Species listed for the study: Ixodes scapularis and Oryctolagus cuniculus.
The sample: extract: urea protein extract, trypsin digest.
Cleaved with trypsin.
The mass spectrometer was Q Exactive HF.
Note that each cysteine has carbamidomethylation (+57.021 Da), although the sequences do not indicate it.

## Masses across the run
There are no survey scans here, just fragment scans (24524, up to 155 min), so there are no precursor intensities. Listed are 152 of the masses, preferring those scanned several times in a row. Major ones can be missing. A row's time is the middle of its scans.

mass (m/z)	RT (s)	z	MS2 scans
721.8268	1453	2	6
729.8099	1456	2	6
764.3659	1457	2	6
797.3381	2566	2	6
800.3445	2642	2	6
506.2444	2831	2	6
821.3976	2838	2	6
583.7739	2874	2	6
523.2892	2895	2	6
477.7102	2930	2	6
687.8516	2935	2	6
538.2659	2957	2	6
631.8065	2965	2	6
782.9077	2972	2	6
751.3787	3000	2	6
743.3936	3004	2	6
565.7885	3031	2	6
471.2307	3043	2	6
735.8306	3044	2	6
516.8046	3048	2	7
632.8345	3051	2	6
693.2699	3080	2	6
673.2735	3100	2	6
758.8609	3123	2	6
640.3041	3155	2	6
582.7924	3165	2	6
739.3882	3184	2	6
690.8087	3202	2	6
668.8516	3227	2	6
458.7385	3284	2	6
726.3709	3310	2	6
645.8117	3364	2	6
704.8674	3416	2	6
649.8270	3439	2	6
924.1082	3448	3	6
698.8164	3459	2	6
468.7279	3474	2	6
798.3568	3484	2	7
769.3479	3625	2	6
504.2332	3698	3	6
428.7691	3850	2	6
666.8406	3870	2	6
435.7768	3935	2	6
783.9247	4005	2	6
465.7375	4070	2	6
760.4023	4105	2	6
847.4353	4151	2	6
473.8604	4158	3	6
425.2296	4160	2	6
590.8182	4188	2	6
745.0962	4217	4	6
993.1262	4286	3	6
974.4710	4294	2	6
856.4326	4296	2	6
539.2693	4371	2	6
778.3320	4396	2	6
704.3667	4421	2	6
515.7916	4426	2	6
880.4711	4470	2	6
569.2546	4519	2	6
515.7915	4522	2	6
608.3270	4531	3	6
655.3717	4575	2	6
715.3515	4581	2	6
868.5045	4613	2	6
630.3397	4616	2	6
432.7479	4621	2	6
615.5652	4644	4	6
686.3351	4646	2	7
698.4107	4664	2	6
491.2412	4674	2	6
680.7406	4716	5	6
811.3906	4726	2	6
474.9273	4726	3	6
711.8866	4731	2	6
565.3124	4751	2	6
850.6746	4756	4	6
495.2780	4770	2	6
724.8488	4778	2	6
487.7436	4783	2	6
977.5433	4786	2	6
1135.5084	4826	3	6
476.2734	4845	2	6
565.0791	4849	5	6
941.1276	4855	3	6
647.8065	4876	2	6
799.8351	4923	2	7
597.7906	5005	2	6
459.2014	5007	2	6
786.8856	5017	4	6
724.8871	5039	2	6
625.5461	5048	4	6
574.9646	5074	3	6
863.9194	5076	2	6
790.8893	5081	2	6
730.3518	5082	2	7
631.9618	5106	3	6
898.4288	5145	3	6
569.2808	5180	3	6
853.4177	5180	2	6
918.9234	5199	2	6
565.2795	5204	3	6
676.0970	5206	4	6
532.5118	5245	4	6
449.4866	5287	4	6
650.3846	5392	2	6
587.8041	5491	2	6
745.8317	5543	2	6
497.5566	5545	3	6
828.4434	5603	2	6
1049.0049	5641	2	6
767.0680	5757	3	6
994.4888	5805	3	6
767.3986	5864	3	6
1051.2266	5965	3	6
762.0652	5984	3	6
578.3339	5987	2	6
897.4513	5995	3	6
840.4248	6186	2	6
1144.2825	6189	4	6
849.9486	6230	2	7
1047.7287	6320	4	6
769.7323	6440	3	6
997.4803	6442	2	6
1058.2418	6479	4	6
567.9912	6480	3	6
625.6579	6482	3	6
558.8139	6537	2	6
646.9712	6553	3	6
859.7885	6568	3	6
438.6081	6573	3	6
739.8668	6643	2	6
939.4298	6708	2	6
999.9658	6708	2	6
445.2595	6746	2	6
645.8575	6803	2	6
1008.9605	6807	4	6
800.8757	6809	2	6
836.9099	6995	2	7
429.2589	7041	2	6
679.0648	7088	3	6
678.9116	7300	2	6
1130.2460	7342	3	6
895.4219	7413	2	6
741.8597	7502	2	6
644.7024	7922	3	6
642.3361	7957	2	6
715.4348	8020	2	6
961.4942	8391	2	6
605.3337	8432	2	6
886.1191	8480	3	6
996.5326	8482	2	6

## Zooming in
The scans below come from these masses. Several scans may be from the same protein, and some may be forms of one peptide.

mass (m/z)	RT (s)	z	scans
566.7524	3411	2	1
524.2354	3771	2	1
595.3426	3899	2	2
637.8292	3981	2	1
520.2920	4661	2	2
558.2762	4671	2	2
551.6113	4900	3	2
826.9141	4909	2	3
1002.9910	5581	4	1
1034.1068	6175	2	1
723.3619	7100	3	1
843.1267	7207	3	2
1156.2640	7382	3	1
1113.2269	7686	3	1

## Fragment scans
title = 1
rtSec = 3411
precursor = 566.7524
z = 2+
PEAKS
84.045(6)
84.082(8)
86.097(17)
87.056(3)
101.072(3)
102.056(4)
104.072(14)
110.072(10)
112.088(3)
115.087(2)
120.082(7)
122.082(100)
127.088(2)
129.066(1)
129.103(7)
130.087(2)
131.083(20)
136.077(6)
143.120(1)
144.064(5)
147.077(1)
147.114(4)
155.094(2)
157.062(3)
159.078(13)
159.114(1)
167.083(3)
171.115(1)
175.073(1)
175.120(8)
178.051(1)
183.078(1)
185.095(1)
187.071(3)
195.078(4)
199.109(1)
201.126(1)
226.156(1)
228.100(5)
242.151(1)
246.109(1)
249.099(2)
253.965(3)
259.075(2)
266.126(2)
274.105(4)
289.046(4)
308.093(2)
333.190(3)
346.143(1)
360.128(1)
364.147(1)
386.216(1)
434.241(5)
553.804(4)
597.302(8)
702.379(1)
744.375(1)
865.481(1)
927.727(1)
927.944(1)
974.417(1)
Top hit: SADDFYTGTR - 99%
From: dihydropyrimidinase (A0A4D5RHF1)
Explained peaks: 131.083 = a2+, 159.078 = b2+, 175.120 = y1+, 597.302 = y5+, 120.082 = imm(F), 136.077 = imm(Y), 434.241 = y4+, 274.105 = b3+, 112.088 = imm(R-NH3), 333.190 = y3+, 974.417 = y8+, 744.375 = y6+, 246.109 = a3+

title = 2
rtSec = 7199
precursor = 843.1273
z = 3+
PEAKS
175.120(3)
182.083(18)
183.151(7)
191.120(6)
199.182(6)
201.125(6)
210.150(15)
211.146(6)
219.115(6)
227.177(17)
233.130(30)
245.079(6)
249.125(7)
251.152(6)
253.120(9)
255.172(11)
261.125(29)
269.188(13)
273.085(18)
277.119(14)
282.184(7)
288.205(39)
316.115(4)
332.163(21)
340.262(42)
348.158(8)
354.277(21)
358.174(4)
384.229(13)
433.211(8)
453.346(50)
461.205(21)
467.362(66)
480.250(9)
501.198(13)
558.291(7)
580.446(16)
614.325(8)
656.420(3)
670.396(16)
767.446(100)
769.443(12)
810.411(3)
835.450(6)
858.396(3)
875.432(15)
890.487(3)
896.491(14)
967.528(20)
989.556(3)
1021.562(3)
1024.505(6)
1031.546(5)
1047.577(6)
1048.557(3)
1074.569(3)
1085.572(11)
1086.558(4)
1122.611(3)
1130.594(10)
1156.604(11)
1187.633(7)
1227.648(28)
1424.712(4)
Top hit: ILGNVIEEYVGIPYAEPPIGDLR - 99%
From: Carboxylic ester hydrolase (A0A4D5RPK1)
Explained peaks: 767.446 = y7+, 288.205 = y2+, 1227.648 = y11+, 461.205 = int(PYAE), 332.163 = int(PYA), 967.528 = y9+, 227.177 = b2+, 670.396 = y6+, 896.491 = y8+, 384.229 = y7++, 480.250 = int(PPIGD), 614.325 = y11++, 1187.633 = b11+, 199.182 = a2+, 1031.546 = b9+, 175.120 = y1+

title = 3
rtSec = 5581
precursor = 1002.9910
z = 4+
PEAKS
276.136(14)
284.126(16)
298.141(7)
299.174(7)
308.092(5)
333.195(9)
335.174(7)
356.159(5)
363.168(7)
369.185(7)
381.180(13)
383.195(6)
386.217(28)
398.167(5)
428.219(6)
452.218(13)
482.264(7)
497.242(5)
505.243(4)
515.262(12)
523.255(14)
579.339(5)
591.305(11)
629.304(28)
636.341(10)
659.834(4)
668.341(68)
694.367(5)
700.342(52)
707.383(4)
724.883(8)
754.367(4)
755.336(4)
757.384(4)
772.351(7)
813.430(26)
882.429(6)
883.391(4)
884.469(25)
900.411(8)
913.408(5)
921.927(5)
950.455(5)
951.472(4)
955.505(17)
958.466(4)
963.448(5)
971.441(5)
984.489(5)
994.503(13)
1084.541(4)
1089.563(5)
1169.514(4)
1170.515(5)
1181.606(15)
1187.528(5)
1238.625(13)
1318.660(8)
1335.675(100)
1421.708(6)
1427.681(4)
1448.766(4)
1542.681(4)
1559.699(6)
Top hit: unknown

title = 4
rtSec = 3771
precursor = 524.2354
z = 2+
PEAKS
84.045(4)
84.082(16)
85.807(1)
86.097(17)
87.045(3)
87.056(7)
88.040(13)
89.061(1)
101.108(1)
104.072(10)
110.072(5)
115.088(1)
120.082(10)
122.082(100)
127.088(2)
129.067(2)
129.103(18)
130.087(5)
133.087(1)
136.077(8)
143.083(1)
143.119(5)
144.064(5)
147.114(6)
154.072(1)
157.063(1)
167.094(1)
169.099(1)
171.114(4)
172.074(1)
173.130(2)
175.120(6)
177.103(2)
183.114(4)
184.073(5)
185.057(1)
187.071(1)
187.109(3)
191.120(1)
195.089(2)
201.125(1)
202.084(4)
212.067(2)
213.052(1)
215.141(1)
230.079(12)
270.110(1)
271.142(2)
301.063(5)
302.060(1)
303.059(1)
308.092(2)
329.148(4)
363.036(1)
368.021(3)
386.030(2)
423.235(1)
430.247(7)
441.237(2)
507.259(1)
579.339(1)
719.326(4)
Top hit: NDVCEPWK - 90%
From: Carboxylic ester hydrolase (A0A4D5RPK1)
Explained peaks: 129.103 = y1-H2O+, 84.082 = imm(K-NH3), 88.040 = imm(D), 230.079 = b2+, 87.056 = a1+, 430.247 = y3+, 147.114 = y1+, 130.087 = y1-NH3+, 719.326 = y5+, 329.148 = b3+, 202.084 = a2+, 84.045 = imm(E-H2O), 271.142 = y4-H2O++, 212.067 = b2-H2O+, 213.052 = b2-NH3+, 101.108 = imm(K)

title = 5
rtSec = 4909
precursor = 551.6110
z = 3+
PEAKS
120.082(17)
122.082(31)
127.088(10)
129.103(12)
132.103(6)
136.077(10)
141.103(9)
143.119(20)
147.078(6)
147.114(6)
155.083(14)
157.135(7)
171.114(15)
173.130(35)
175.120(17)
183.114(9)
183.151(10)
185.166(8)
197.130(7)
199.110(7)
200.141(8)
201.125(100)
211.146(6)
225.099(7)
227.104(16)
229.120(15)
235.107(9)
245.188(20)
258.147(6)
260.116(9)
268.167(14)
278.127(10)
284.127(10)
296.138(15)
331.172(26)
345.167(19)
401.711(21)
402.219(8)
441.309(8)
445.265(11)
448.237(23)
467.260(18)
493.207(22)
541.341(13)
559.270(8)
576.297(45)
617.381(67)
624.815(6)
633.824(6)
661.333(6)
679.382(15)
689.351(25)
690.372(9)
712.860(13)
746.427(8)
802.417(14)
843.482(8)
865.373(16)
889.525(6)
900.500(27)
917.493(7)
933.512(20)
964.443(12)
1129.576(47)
Top hit: DLASHPDEVLQCLR - 99%
From: Carboxylic ester hydrolase (A0A4D5RPK1)
Explained peaks: 201.125 = a2+, 1129.576 = y9+, 576.297 = y4+, 448.237 = y3+, 175.120 = y1+, 865.373 = b8+, 296.138 = int(ASH), 229.120 = b2+, 712.860 = y12++, 964.443 = b9+, 278.127 = int(ASH-H2O), 559.270 = y4-NH3+, 917.493 = y7+, 624.815 = y10-H2O++, 633.824 = y10++

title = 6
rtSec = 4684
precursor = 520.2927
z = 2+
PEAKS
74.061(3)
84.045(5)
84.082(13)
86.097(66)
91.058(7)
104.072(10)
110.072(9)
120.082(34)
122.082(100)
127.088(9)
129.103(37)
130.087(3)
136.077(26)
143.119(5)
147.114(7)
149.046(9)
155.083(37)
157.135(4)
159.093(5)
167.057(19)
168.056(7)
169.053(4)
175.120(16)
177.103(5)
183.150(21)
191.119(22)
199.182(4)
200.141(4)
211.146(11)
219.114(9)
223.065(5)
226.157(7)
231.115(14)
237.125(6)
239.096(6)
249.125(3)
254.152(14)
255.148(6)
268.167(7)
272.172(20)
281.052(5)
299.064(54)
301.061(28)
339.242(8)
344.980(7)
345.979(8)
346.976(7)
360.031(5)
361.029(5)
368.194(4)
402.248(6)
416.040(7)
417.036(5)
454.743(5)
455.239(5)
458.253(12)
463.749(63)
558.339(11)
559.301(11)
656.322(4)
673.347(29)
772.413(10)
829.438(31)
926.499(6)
Top hit: LPGVNTWPR - 99%
From: Carboxylic ester hydrolase (A0A4D5RPK1)
Explained peaks: 86.097 = imm(L/I), 463.749 = y8++, 829.438 = y7+, 673.347 = y5+, 183.150 = a2+, 272.172 = y2+, 175.120 = y1+, 254.152 = int(PGV), 458.253 = y3+, 211.146 = b2+, 559.301 = y4+, 772.413 = y6+, 268.167 = b3+, 255.148 = y2-NH3+, 926.499 = y8+, 159.093 = imm(W), 455.239 = y8-NH3++, 454.743 = y8-H2O++, 368.194 = int(PGVN), 656.322 = y5-NH3+, 74.061 = imm(T)

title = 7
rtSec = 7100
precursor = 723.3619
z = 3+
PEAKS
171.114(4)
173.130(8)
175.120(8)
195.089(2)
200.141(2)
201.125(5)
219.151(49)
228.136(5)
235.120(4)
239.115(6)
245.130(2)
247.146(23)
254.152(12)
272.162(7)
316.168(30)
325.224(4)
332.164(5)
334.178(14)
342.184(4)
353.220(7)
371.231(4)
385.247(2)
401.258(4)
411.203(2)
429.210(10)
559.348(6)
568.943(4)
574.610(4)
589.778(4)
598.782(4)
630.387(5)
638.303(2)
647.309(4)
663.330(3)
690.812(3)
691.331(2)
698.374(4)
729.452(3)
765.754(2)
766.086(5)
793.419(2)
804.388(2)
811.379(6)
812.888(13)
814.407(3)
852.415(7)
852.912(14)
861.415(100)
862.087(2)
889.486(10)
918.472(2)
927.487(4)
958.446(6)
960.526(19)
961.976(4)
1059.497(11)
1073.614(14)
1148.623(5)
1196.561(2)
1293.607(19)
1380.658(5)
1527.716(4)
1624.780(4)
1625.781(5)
Top hit: FVSLPPFSPHTFSCLFER - 99%
From: dihydropyrimidinase (A0A4D5RHF1)
Explained peaks: 861.415 = y14++, 219.151 = a2+, 316.168 = b3-H2O+, 247.146 = b2+, 1293.607 = y10+, 852.912 = y14-H2O++ iso1, 334.178 = b3+, 812.888 = y13++, 1059.497 = y8+, 173.130 = int(SL-CO), 175.120 = y1+, 852.415 = y14-H2O++, 239.115 = int(HT), 958.446 = y7+, 811.379 = y6+, 332.164 = int(PFS), 1380.658 = y11+, 1625.781 = y13+ iso1, 201.125 = int(SL), 1624.780 = y13+, 598.782 = y9++, 235.120 = int(PH), 647.309 = y10++, 589.778 = y9-H2O++, 1527.716 = y12+, 342.184 = int(PPF), 663.330 = int(PPFSPH), 1196.561 = y9+, 638.303 = y10-H2O++, 245.130 = int(PF)
Likely co-fragmented peptide: VATVIACVAGELLK, 2+, precursor 722.42. Ions: 171.114 = b2+, 272.162 = b3+, 371.231 = b4+, 559.348 = y5+, 630.387 = y6+, 729.452 = y7+, 889.486 = y8+, 960.526 = y9+, 1073.614 = y10+

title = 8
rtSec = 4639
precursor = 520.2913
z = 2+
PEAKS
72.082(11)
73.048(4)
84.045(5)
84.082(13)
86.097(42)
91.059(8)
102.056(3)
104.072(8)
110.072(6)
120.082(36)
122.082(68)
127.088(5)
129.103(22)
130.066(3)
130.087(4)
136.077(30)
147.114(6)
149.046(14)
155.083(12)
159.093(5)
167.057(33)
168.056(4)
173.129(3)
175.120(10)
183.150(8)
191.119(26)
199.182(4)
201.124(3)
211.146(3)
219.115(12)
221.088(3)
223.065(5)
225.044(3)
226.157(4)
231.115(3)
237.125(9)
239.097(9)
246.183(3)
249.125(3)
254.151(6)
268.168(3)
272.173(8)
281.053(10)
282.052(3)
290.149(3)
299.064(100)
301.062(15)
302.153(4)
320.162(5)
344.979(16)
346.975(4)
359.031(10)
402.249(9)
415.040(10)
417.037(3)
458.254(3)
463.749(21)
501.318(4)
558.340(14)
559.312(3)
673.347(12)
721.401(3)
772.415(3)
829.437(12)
Same precursor as scan 6. The peaks in common include that scan's b3+, y1+, y2+, y3+, y5+, y6+, y7+ and y8++.
Top hit: LPGVNTWPR - 99%
From: Carboxylic ester hydrolase (A0A4D5RPK1)
Explained peaks: 86.097 = imm(L/I), 463.749 = y8++, 829.437 = y7+, 673.347 = y5+, 72.082 = imm(V), 175.120 = y1+, 272.173 = y2+, 183.150 = a2+, 159.093 = imm(W), 268.168 = b3+, 211.146 = b2+, 458.254 = y3+, 772.415 = y6+
Likely co-fragmented peptide: AFTYGVGGLR, 2+, precursor 520.78. Ions: 219.115 = b2+, 320.162 = b3+, 402.249 = y4+, 501.318 = y5+, 558.340 = y6+, 721.401 = y7+

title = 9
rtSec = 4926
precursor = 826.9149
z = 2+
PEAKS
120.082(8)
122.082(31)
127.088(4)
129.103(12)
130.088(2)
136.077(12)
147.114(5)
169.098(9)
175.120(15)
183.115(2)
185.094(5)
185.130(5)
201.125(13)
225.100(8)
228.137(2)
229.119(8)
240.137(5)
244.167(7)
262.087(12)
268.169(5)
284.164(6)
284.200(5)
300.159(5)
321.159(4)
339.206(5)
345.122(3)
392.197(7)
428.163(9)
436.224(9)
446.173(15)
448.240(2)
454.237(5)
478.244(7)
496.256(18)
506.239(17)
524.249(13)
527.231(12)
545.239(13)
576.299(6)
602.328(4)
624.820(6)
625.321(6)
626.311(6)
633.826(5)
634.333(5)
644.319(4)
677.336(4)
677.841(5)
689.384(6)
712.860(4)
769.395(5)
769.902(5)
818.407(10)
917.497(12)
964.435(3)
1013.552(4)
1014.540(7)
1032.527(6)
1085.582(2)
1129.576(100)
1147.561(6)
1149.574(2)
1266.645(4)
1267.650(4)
The same neutral mass as scan 5, at another charge and at about the same time. Recurring here: that scan's b9+, y1+, y3+, y4+, y7+, y9+, y10++ and y12++.
Top hit: DLASHPDEVLQCLR - 99%
From: Carboxylic ester hydrolase (A0A4D5RPK1)
Explained peaks: 1129.576 = y9+, 496.256 = a5+, 506.239 = b5-H2O+, 175.120 = y1+, 524.249 = b5+, 201.125 = a2+, 917.497 = y7+, 818.407 = p-NH3++, 229.119 = b2+, 225.100 = int(SH), 625.321 = y10-NH3++, 1032.527 = y8+, 576.299 = y4+, 689.384 = y5+, 624.820 = y10-H2O++, 769.902 = y13++ iso1, 634.333 = y10++ iso1, 633.826 = y10++, 185.130 = int(LA), 300.159 = b3+, 769.395 = y13++, 677.841 = y11++ iso1, 1267.650 = y10+ iso1, 677.336 = y11++, 712.860 = y12++, 1266.645 = y10+, 964.435 = b9+, 448.240 = y3+

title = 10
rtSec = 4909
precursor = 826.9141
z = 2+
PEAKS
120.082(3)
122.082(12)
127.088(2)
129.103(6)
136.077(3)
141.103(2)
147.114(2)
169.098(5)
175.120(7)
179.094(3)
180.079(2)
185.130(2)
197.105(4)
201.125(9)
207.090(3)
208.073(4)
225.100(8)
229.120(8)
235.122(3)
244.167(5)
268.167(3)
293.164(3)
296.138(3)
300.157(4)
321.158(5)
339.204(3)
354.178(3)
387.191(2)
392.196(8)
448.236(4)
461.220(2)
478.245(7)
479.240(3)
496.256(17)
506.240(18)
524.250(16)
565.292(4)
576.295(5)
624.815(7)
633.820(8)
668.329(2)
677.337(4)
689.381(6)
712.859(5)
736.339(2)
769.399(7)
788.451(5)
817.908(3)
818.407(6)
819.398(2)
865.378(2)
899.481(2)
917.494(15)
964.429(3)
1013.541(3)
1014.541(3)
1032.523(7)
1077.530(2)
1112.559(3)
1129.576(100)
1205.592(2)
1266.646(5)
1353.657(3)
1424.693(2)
Same precursor as scan 9 and at about the same time. Recurring here: that scan's y7+, y8+, y9+, y10+, y10++, y11++, y12++ and y13++.
Top hit: DLASHPDEVLQCLR - 99%
From: Carboxylic ester hydrolase (A0A4D5RPK1)
Explained peaks: 1129.576 = y9+, 506.240 = b5-H2O+, 496.256 = a5+, 524.250 = b5+, 917.494 = y7+, 201.125 = a2+, 229.120 = b2+, 225.100 = int(SH), 633.820 = y10++, 175.120 = y1+, 624.815 = y10-H2O++, 769.399 = y13++, 1032.523 = y8+, 689.381 = y5+, 818.407 = p-NH3++, 788.451 = y6+, 1266.646 = y10+, 576.295 = y4+, 712.859 = y12++, 565.292 = y9++, 197.105 = int(SH-CO), 448.236 = y3+, 300.157 = b3+, 677.337 = y11++, 817.908 = p-H2O++, 235.122 = int(HP), 1112.559 = y9-NH3+, 207.090 = int(SH-H2O), 1353.657 = y11+, 296.138 = int(ASH), 1424.693 = y12+, 865.378 = b8+, 1205.592 = b11+, 387.191 = b4+, 1077.530 = b10+, 736.339 = b7+, 899.481 = y7-H2O+, 185.130 = int(LA), 668.329 = y11-H2O++

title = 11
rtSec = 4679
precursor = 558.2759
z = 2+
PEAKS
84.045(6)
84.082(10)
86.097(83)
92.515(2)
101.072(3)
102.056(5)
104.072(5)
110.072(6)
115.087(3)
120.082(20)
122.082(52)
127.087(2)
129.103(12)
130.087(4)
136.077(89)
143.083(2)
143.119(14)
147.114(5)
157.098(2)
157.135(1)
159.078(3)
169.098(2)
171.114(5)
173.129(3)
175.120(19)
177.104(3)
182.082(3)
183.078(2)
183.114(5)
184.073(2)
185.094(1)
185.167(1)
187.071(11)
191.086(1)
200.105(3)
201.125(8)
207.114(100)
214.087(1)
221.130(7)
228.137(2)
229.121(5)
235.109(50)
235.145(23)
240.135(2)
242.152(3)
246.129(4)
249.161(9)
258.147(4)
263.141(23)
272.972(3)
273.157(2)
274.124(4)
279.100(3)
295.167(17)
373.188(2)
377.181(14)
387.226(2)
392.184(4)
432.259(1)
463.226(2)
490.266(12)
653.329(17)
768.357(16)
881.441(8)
Top hit: AYIDYLSDR - 99%
From: Carboxylic ester hydrolase (A0A4D5RPK1)
Explained peaks: 207.114 = a2+, 136.077 = imm(Y), 86.097 = imm(L/I), 235.109 = b2+, 175.120 = y1+, 653.329 = y5+, 768.357 = y6+, 377.181 = y3+, 490.266 = y4+, 881.441 = y7+, 201.125 = int(LS), 229.121 = int(ID), 183.114 = int(LS-H2O), 392.184 = int(YID), 173.129 = int(LS-CO), 279.100 = int(DY), 463.226 = b4+

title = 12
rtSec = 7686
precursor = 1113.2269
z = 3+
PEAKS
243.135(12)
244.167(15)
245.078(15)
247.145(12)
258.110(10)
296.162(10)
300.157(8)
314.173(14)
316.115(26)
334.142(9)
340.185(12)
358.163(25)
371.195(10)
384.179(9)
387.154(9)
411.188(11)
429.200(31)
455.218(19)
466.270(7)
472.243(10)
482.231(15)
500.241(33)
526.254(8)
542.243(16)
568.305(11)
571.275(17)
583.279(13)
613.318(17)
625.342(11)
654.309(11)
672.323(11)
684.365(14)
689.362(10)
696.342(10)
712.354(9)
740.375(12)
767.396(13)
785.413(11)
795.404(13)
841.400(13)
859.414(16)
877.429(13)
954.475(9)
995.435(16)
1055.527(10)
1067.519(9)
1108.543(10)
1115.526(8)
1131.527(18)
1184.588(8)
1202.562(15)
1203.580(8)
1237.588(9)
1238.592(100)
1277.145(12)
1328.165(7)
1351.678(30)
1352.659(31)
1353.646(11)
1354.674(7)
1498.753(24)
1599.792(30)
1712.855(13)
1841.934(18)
Top hit: ADELALATPELSDAVELTFLPTYHDSFFPK - 99%
From: Carboxylic ester hydrolase (A0A4D5RPK1)
Explained peaks: 1238.592 = y10+, 500.241 = b5+, 429.200 = b4+, 1351.678 = y11+, 1599.792 = y13+, 316.115 = b3+, 358.163 = int(DEL), 1498.753 = y12+, 1841.934 = y15+, 613.318 = b6+, 571.275 = y9++, 859.414 = y7-H2O+, 244.167 = y2+, 245.078 = int(DE), 482.231 = b5-H2O+, 314.173 = int(ELA), 684.365 = b7+, 767.396 = b8-H2O+, 1712.855 = y14+, 877.429 = y7+, 243.135 = int(EL), 740.375 = y6+, 1277.145 = y22++, 411.188 = b4-H2O+, 625.342 = y5+, 785.413 = b8+, 472.243 = a5+, 1055.527 = y18-NH3++, 296.162 = int(ELA-H2O), 300.157 = int(AVE), 1354.674 = y24-NH3++

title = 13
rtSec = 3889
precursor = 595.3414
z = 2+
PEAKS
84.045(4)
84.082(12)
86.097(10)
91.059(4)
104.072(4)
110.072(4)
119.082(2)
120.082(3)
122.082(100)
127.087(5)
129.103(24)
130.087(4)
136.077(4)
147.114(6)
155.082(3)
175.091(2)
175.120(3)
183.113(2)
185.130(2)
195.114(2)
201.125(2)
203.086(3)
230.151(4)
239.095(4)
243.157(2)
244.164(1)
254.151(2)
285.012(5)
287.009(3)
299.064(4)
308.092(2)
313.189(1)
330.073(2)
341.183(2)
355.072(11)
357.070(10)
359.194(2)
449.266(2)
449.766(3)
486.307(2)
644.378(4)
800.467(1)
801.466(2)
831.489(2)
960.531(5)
Top hit: TKEELETLVK - 90%
From: dihydropyrimidinase (A0A4D5RHF1)
Explained peaks: 129.103 = y1-H2O+, 84.082 = imm(K-NH3), 86.097 = imm(L/I), 147.114 = y1+, 960.531 = y8+, 130.087 = y1-NH3+, 84.045 = imm(E-H2O), 230.151 = b2+, 831.489 = y7+, 359.194 = b3+, 341.183 = b3-H2O+

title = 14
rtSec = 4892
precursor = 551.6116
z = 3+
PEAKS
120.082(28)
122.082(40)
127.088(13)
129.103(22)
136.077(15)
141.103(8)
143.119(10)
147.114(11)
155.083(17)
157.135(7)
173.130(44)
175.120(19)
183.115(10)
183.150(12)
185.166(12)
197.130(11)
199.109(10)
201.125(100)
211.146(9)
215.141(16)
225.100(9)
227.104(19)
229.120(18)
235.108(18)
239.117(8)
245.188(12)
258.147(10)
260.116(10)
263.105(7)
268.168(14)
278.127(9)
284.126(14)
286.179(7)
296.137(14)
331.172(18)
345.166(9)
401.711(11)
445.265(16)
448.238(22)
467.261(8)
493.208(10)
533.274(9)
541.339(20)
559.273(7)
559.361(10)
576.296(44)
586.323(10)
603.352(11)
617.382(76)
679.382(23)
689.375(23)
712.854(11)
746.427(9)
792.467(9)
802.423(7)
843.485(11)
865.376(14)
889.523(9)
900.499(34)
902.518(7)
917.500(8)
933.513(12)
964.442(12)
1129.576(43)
Same neutral mass as scan 10, in a different charge state and at about the same time. The peaks in common include scan 10's b8+, y1+, y3+, y4+, y5+, y7+, y9+ and y12++.
Top hit: DLASHPDEVLQCLR - 99%
From: Carboxylic ester hydrolase (A0A4D5RPK1)
Explained peaks: 201.125 = a2+, 576.296 = y4+, 1129.576 = y9+, 689.375 = y5+, 448.238 = y3+, 175.120 = y1+, 229.120 = b2+, 865.376 = b8+, 296.137 = int(ASH), 964.442 = b9+, 712.854 = y12++, 278.127 = int(ASH-H2O), 917.500 = y7+, 559.273 = y4-NH3+

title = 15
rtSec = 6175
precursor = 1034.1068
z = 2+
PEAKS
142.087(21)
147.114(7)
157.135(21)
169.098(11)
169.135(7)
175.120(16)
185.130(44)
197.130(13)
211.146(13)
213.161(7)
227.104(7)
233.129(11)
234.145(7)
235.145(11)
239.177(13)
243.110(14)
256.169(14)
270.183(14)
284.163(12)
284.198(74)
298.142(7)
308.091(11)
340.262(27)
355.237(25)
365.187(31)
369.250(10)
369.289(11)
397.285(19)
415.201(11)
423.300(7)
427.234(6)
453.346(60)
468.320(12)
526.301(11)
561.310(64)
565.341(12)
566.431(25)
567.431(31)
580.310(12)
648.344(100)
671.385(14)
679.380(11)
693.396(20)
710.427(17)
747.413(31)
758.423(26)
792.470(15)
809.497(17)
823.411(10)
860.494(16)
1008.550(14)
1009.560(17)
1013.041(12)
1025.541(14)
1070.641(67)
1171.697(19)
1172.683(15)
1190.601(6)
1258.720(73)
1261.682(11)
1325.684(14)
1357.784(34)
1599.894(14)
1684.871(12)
Top hit: AIVLANQVSTPLLVSPVMSK - 99%
From: dihydropyrimidinase (A0A4D5RHF1)
Explained peaks: 648.344 = y6+, 284.198 = b3+, 1258.720 = y12+, 1070.641 = y10+, 561.310 = y5+, 185.130 = b2+, 1357.784 = y13+, 747.413 = y7+, 365.187 = y3+, 157.135 = a2+, 693.396 = b7-NH3+, 397.285 = b4+, 1171.697 = y11+, 710.427 = b7+, 809.497 = b8+, 860.494 = y8+, 792.470 = b8-NH3+, 1599.894 = y15+, 243.110 = int(NQ), 197.130 = int(PV), 211.146 = int(PL), 468.320 = b5+, 565.341 = b6-NH3+, 284.163 = int(VSP), 415.201 = int(SPVM), 369.289 = a4+, 169.135 = int(PV-CO), 147.114 = y1+, 213.161 = int(IV), 234.145 = y2+, 423.300 = int(PLLV), 427.234 = int(LANQ)

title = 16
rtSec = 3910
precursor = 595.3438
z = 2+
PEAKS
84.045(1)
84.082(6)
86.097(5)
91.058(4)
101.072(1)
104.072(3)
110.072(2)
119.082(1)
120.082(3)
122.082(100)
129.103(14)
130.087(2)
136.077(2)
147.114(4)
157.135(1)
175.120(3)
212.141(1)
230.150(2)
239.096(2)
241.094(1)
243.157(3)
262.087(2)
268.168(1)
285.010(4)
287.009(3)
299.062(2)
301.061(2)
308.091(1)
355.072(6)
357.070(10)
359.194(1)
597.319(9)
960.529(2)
The same precursor as scan 13 and at about the same time. Recurring here: that scan's b2+, b3+, y1+ and y8+.
Top hit: TKEELETLVK - 90%
From: dihydropyrimidinase (A0A4D5RHF1)
Explained peaks: 129.103 = y1-H2O+, 84.082 = imm(K-NH3), 86.097 = imm(L/I), 147.114 = y1+, 960.529 = y8+, 230.150 = b2+, 130.087 = y1-NH3+, 84.045 = imm(E-H2O), 212.141 = b2-H2O+, 359.194 = b3+

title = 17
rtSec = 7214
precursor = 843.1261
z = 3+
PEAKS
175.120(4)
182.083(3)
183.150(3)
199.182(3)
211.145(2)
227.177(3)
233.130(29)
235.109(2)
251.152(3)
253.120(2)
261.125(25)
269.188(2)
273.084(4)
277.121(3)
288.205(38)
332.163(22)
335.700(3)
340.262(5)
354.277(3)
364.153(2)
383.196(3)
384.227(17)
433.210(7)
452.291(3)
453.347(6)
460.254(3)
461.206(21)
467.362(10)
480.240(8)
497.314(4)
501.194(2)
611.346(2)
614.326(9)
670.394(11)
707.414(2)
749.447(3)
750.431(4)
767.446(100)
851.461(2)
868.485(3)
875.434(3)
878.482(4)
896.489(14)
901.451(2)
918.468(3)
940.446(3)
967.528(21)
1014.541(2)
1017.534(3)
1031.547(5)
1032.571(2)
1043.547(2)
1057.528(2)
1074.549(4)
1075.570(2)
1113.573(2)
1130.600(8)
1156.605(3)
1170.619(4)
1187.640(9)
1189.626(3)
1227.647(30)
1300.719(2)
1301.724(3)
Same precursor as scan 2 and at about the same time. The peaks in common include that scan's y2+, y6+, y7+, y7++, y8+, y9+, y11+ and y11++.
Top hit: ILGNVIEEYVGIPYAEPPIGDLR - 99%
From: Carboxylic ester hydrolase (A0A4D5RPK1)
Explained peaks: 767.446 = y7+, 288.205 = y2+, 1227.647 = y11+, 233.130 = int(PY-CO), 261.125 = int(PY), 332.163 = int(PYA), 461.206 = int(PYAE), 967.528 = y9+, 384.227 = y7++, 896.489 = y8+, 670.394 = y6+, 614.326 = y11++, 1187.640 = b11+, 1031.547 = b9+, 1170.619 = b11-NH3+, 878.482 = y8-H2O+, 175.120 = y1+, 497.314 = b5+, 460.254 = y4+, 868.485 = b8+, 335.700 = y6++, 227.177 = b2+, 1301.724 = b12+ iso1, 383.196 = int(PIGD), 183.150 = int(IP-CO), 199.182 = a2+, 364.153 = int(YAE), 211.145 = int(IP), 851.461 = b8-NH3+, 1300.719 = b12+, 235.109 = int(YA)

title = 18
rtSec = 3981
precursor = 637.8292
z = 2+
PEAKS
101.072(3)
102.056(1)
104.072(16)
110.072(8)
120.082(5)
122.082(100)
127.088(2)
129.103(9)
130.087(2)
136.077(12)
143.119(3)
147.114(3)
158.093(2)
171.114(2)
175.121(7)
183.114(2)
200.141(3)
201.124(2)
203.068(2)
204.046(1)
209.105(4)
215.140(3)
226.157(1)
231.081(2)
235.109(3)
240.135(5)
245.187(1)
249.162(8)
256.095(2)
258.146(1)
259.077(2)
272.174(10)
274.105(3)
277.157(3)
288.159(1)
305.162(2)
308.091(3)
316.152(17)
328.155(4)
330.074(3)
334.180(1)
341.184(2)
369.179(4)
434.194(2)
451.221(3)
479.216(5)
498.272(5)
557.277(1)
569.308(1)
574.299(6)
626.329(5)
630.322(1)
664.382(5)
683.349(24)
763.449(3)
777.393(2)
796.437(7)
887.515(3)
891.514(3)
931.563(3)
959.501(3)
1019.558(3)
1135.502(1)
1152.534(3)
Top hit: SDIYIGGAPEPR - 99%
From: Agrin, putative (IscW_ISCW013418, B7QDC7)
Explained peaks: 683.349 = y7+, 316.152 = b3+, 136.077 = imm(Y), 272.174 = y2+, 796.437 = y8+, 175.121 = y1+, 626.329 = y6+, 479.216 = b4+, 498.272 = y4+, 451.221 = a4+, 959.501 = y9+, 158.093 = y1-NH3+, 203.068 = b2+, 102.056 = imm(E), 569.308 = y5+, 288.159 = a3+, 334.180 = int(YIG)

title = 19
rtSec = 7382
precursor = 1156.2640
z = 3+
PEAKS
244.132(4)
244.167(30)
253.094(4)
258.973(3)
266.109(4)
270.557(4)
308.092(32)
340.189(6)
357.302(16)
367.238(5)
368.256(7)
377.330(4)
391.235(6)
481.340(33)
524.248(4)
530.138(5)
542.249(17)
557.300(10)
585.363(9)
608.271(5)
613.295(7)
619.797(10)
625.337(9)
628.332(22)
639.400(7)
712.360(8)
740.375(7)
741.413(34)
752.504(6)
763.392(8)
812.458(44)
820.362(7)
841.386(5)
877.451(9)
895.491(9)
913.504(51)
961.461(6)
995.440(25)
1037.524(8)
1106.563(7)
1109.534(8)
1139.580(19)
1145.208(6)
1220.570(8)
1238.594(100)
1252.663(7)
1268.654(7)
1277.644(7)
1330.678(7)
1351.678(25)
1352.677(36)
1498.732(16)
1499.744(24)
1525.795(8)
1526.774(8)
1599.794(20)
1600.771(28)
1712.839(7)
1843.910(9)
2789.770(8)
Top hit: KADELALATPELSDAVELTFLPTYHDSFFPK via the M+1 peak - 99%
From: Carboxylic ester hydrolase (A0A4D5RPK1)
Explained peaks: 1238.594 = y10+, 913.504 = b9+, 812.458 = b8+, 1352.677 = y11+ iso1, 741.413 = b7+, 244.167 = y2+, 1351.678 = y11+, 1499.744 = y12+ iso1, 628.332 = b6+, 1599.794 = y13+, 1139.580 = b11+, 542.249 = int(PELSD), 1498.732 = y12+, 557.300 = b5+, 619.797 = y10++, 895.491 = b9-H2O+, 625.337 = y5+, 877.451 = b17++, 1220.570 = y10-H2O+, 763.392 = b15++, 1525.795 = b15+, 1252.663 = b12+, 1712.839 = y14+, 740.375 = y6+, 391.235 = y3+, 340.189 = int(PEL), 253.094 = int(HD)

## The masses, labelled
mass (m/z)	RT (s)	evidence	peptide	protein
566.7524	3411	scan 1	SADDFYTGTR	dihydropyrimidinase (A0A4D5RHF1)
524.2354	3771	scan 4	NDVCEPWK	Carboxylic ester hydrolase (A0A4D5RPK1)
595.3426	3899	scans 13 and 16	TKEELETLVK	dihydropyrimidinase (A0A4D5RHF1)
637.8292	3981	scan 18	SDIYIGGAPEPR	Agrin, putative (B7QDC7)
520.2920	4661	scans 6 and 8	LPGVNTWPR	Carboxylic ester hydrolase (A0A4D5RPK1)
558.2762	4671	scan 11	AYIDYLSDR	Carboxylic ester hydrolase (A0A4D5RPK1)
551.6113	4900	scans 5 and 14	DLASHPDEVLQCLR	Carboxylic ester hydrolase (A0A4D5RPK1)
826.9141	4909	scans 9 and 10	DLASHPDEVLQCLR	Carboxylic ester hydrolase (A0A4D5RPK1)
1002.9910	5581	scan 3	no label	-
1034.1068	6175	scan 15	AIVLANQVSTPLLVSPVMSK	dihydropyrimidinase (A0A4D5RHF1)
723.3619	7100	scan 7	FVSLPPFSPHTFSCLFER	dihydropyrimidinase (A0A4D5RHF1)
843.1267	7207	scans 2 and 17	ILGNVIEEYVGIPYAEPPIGDLR	Carboxylic ester hydrolase (A0A4D5RPK1)
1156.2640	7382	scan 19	KADELALATPELSDAVELTFLPTYHDSFFPK via the M+1 peak	Carboxylic ester hydrolase (A0A4D5RPK1)
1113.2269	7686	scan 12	ADELALATPELSDAVELTFLPTYHDSFFPK	Carboxylic ester hydrolase (A0A4D5RPK1)

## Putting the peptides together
- Scans 1, 7, 13, 15 and 16: 4 peptides of dihydropyrimidinase (A0A4D5RHF1). These scans cover residues 137-146, 199-208, 289-308 and 518-535 of its 642 residues.
- Scans 2, 4, 5, 6, 8, 9, 10, 11, 12, 14, 17 and 19: 7 peptides of Carboxylic ester hydrolase (A0A4D5RPK1). These scans cover residues 43-65, 271-284, 287-317, 405-413, 499-507 and 531-538 of its 541 residues.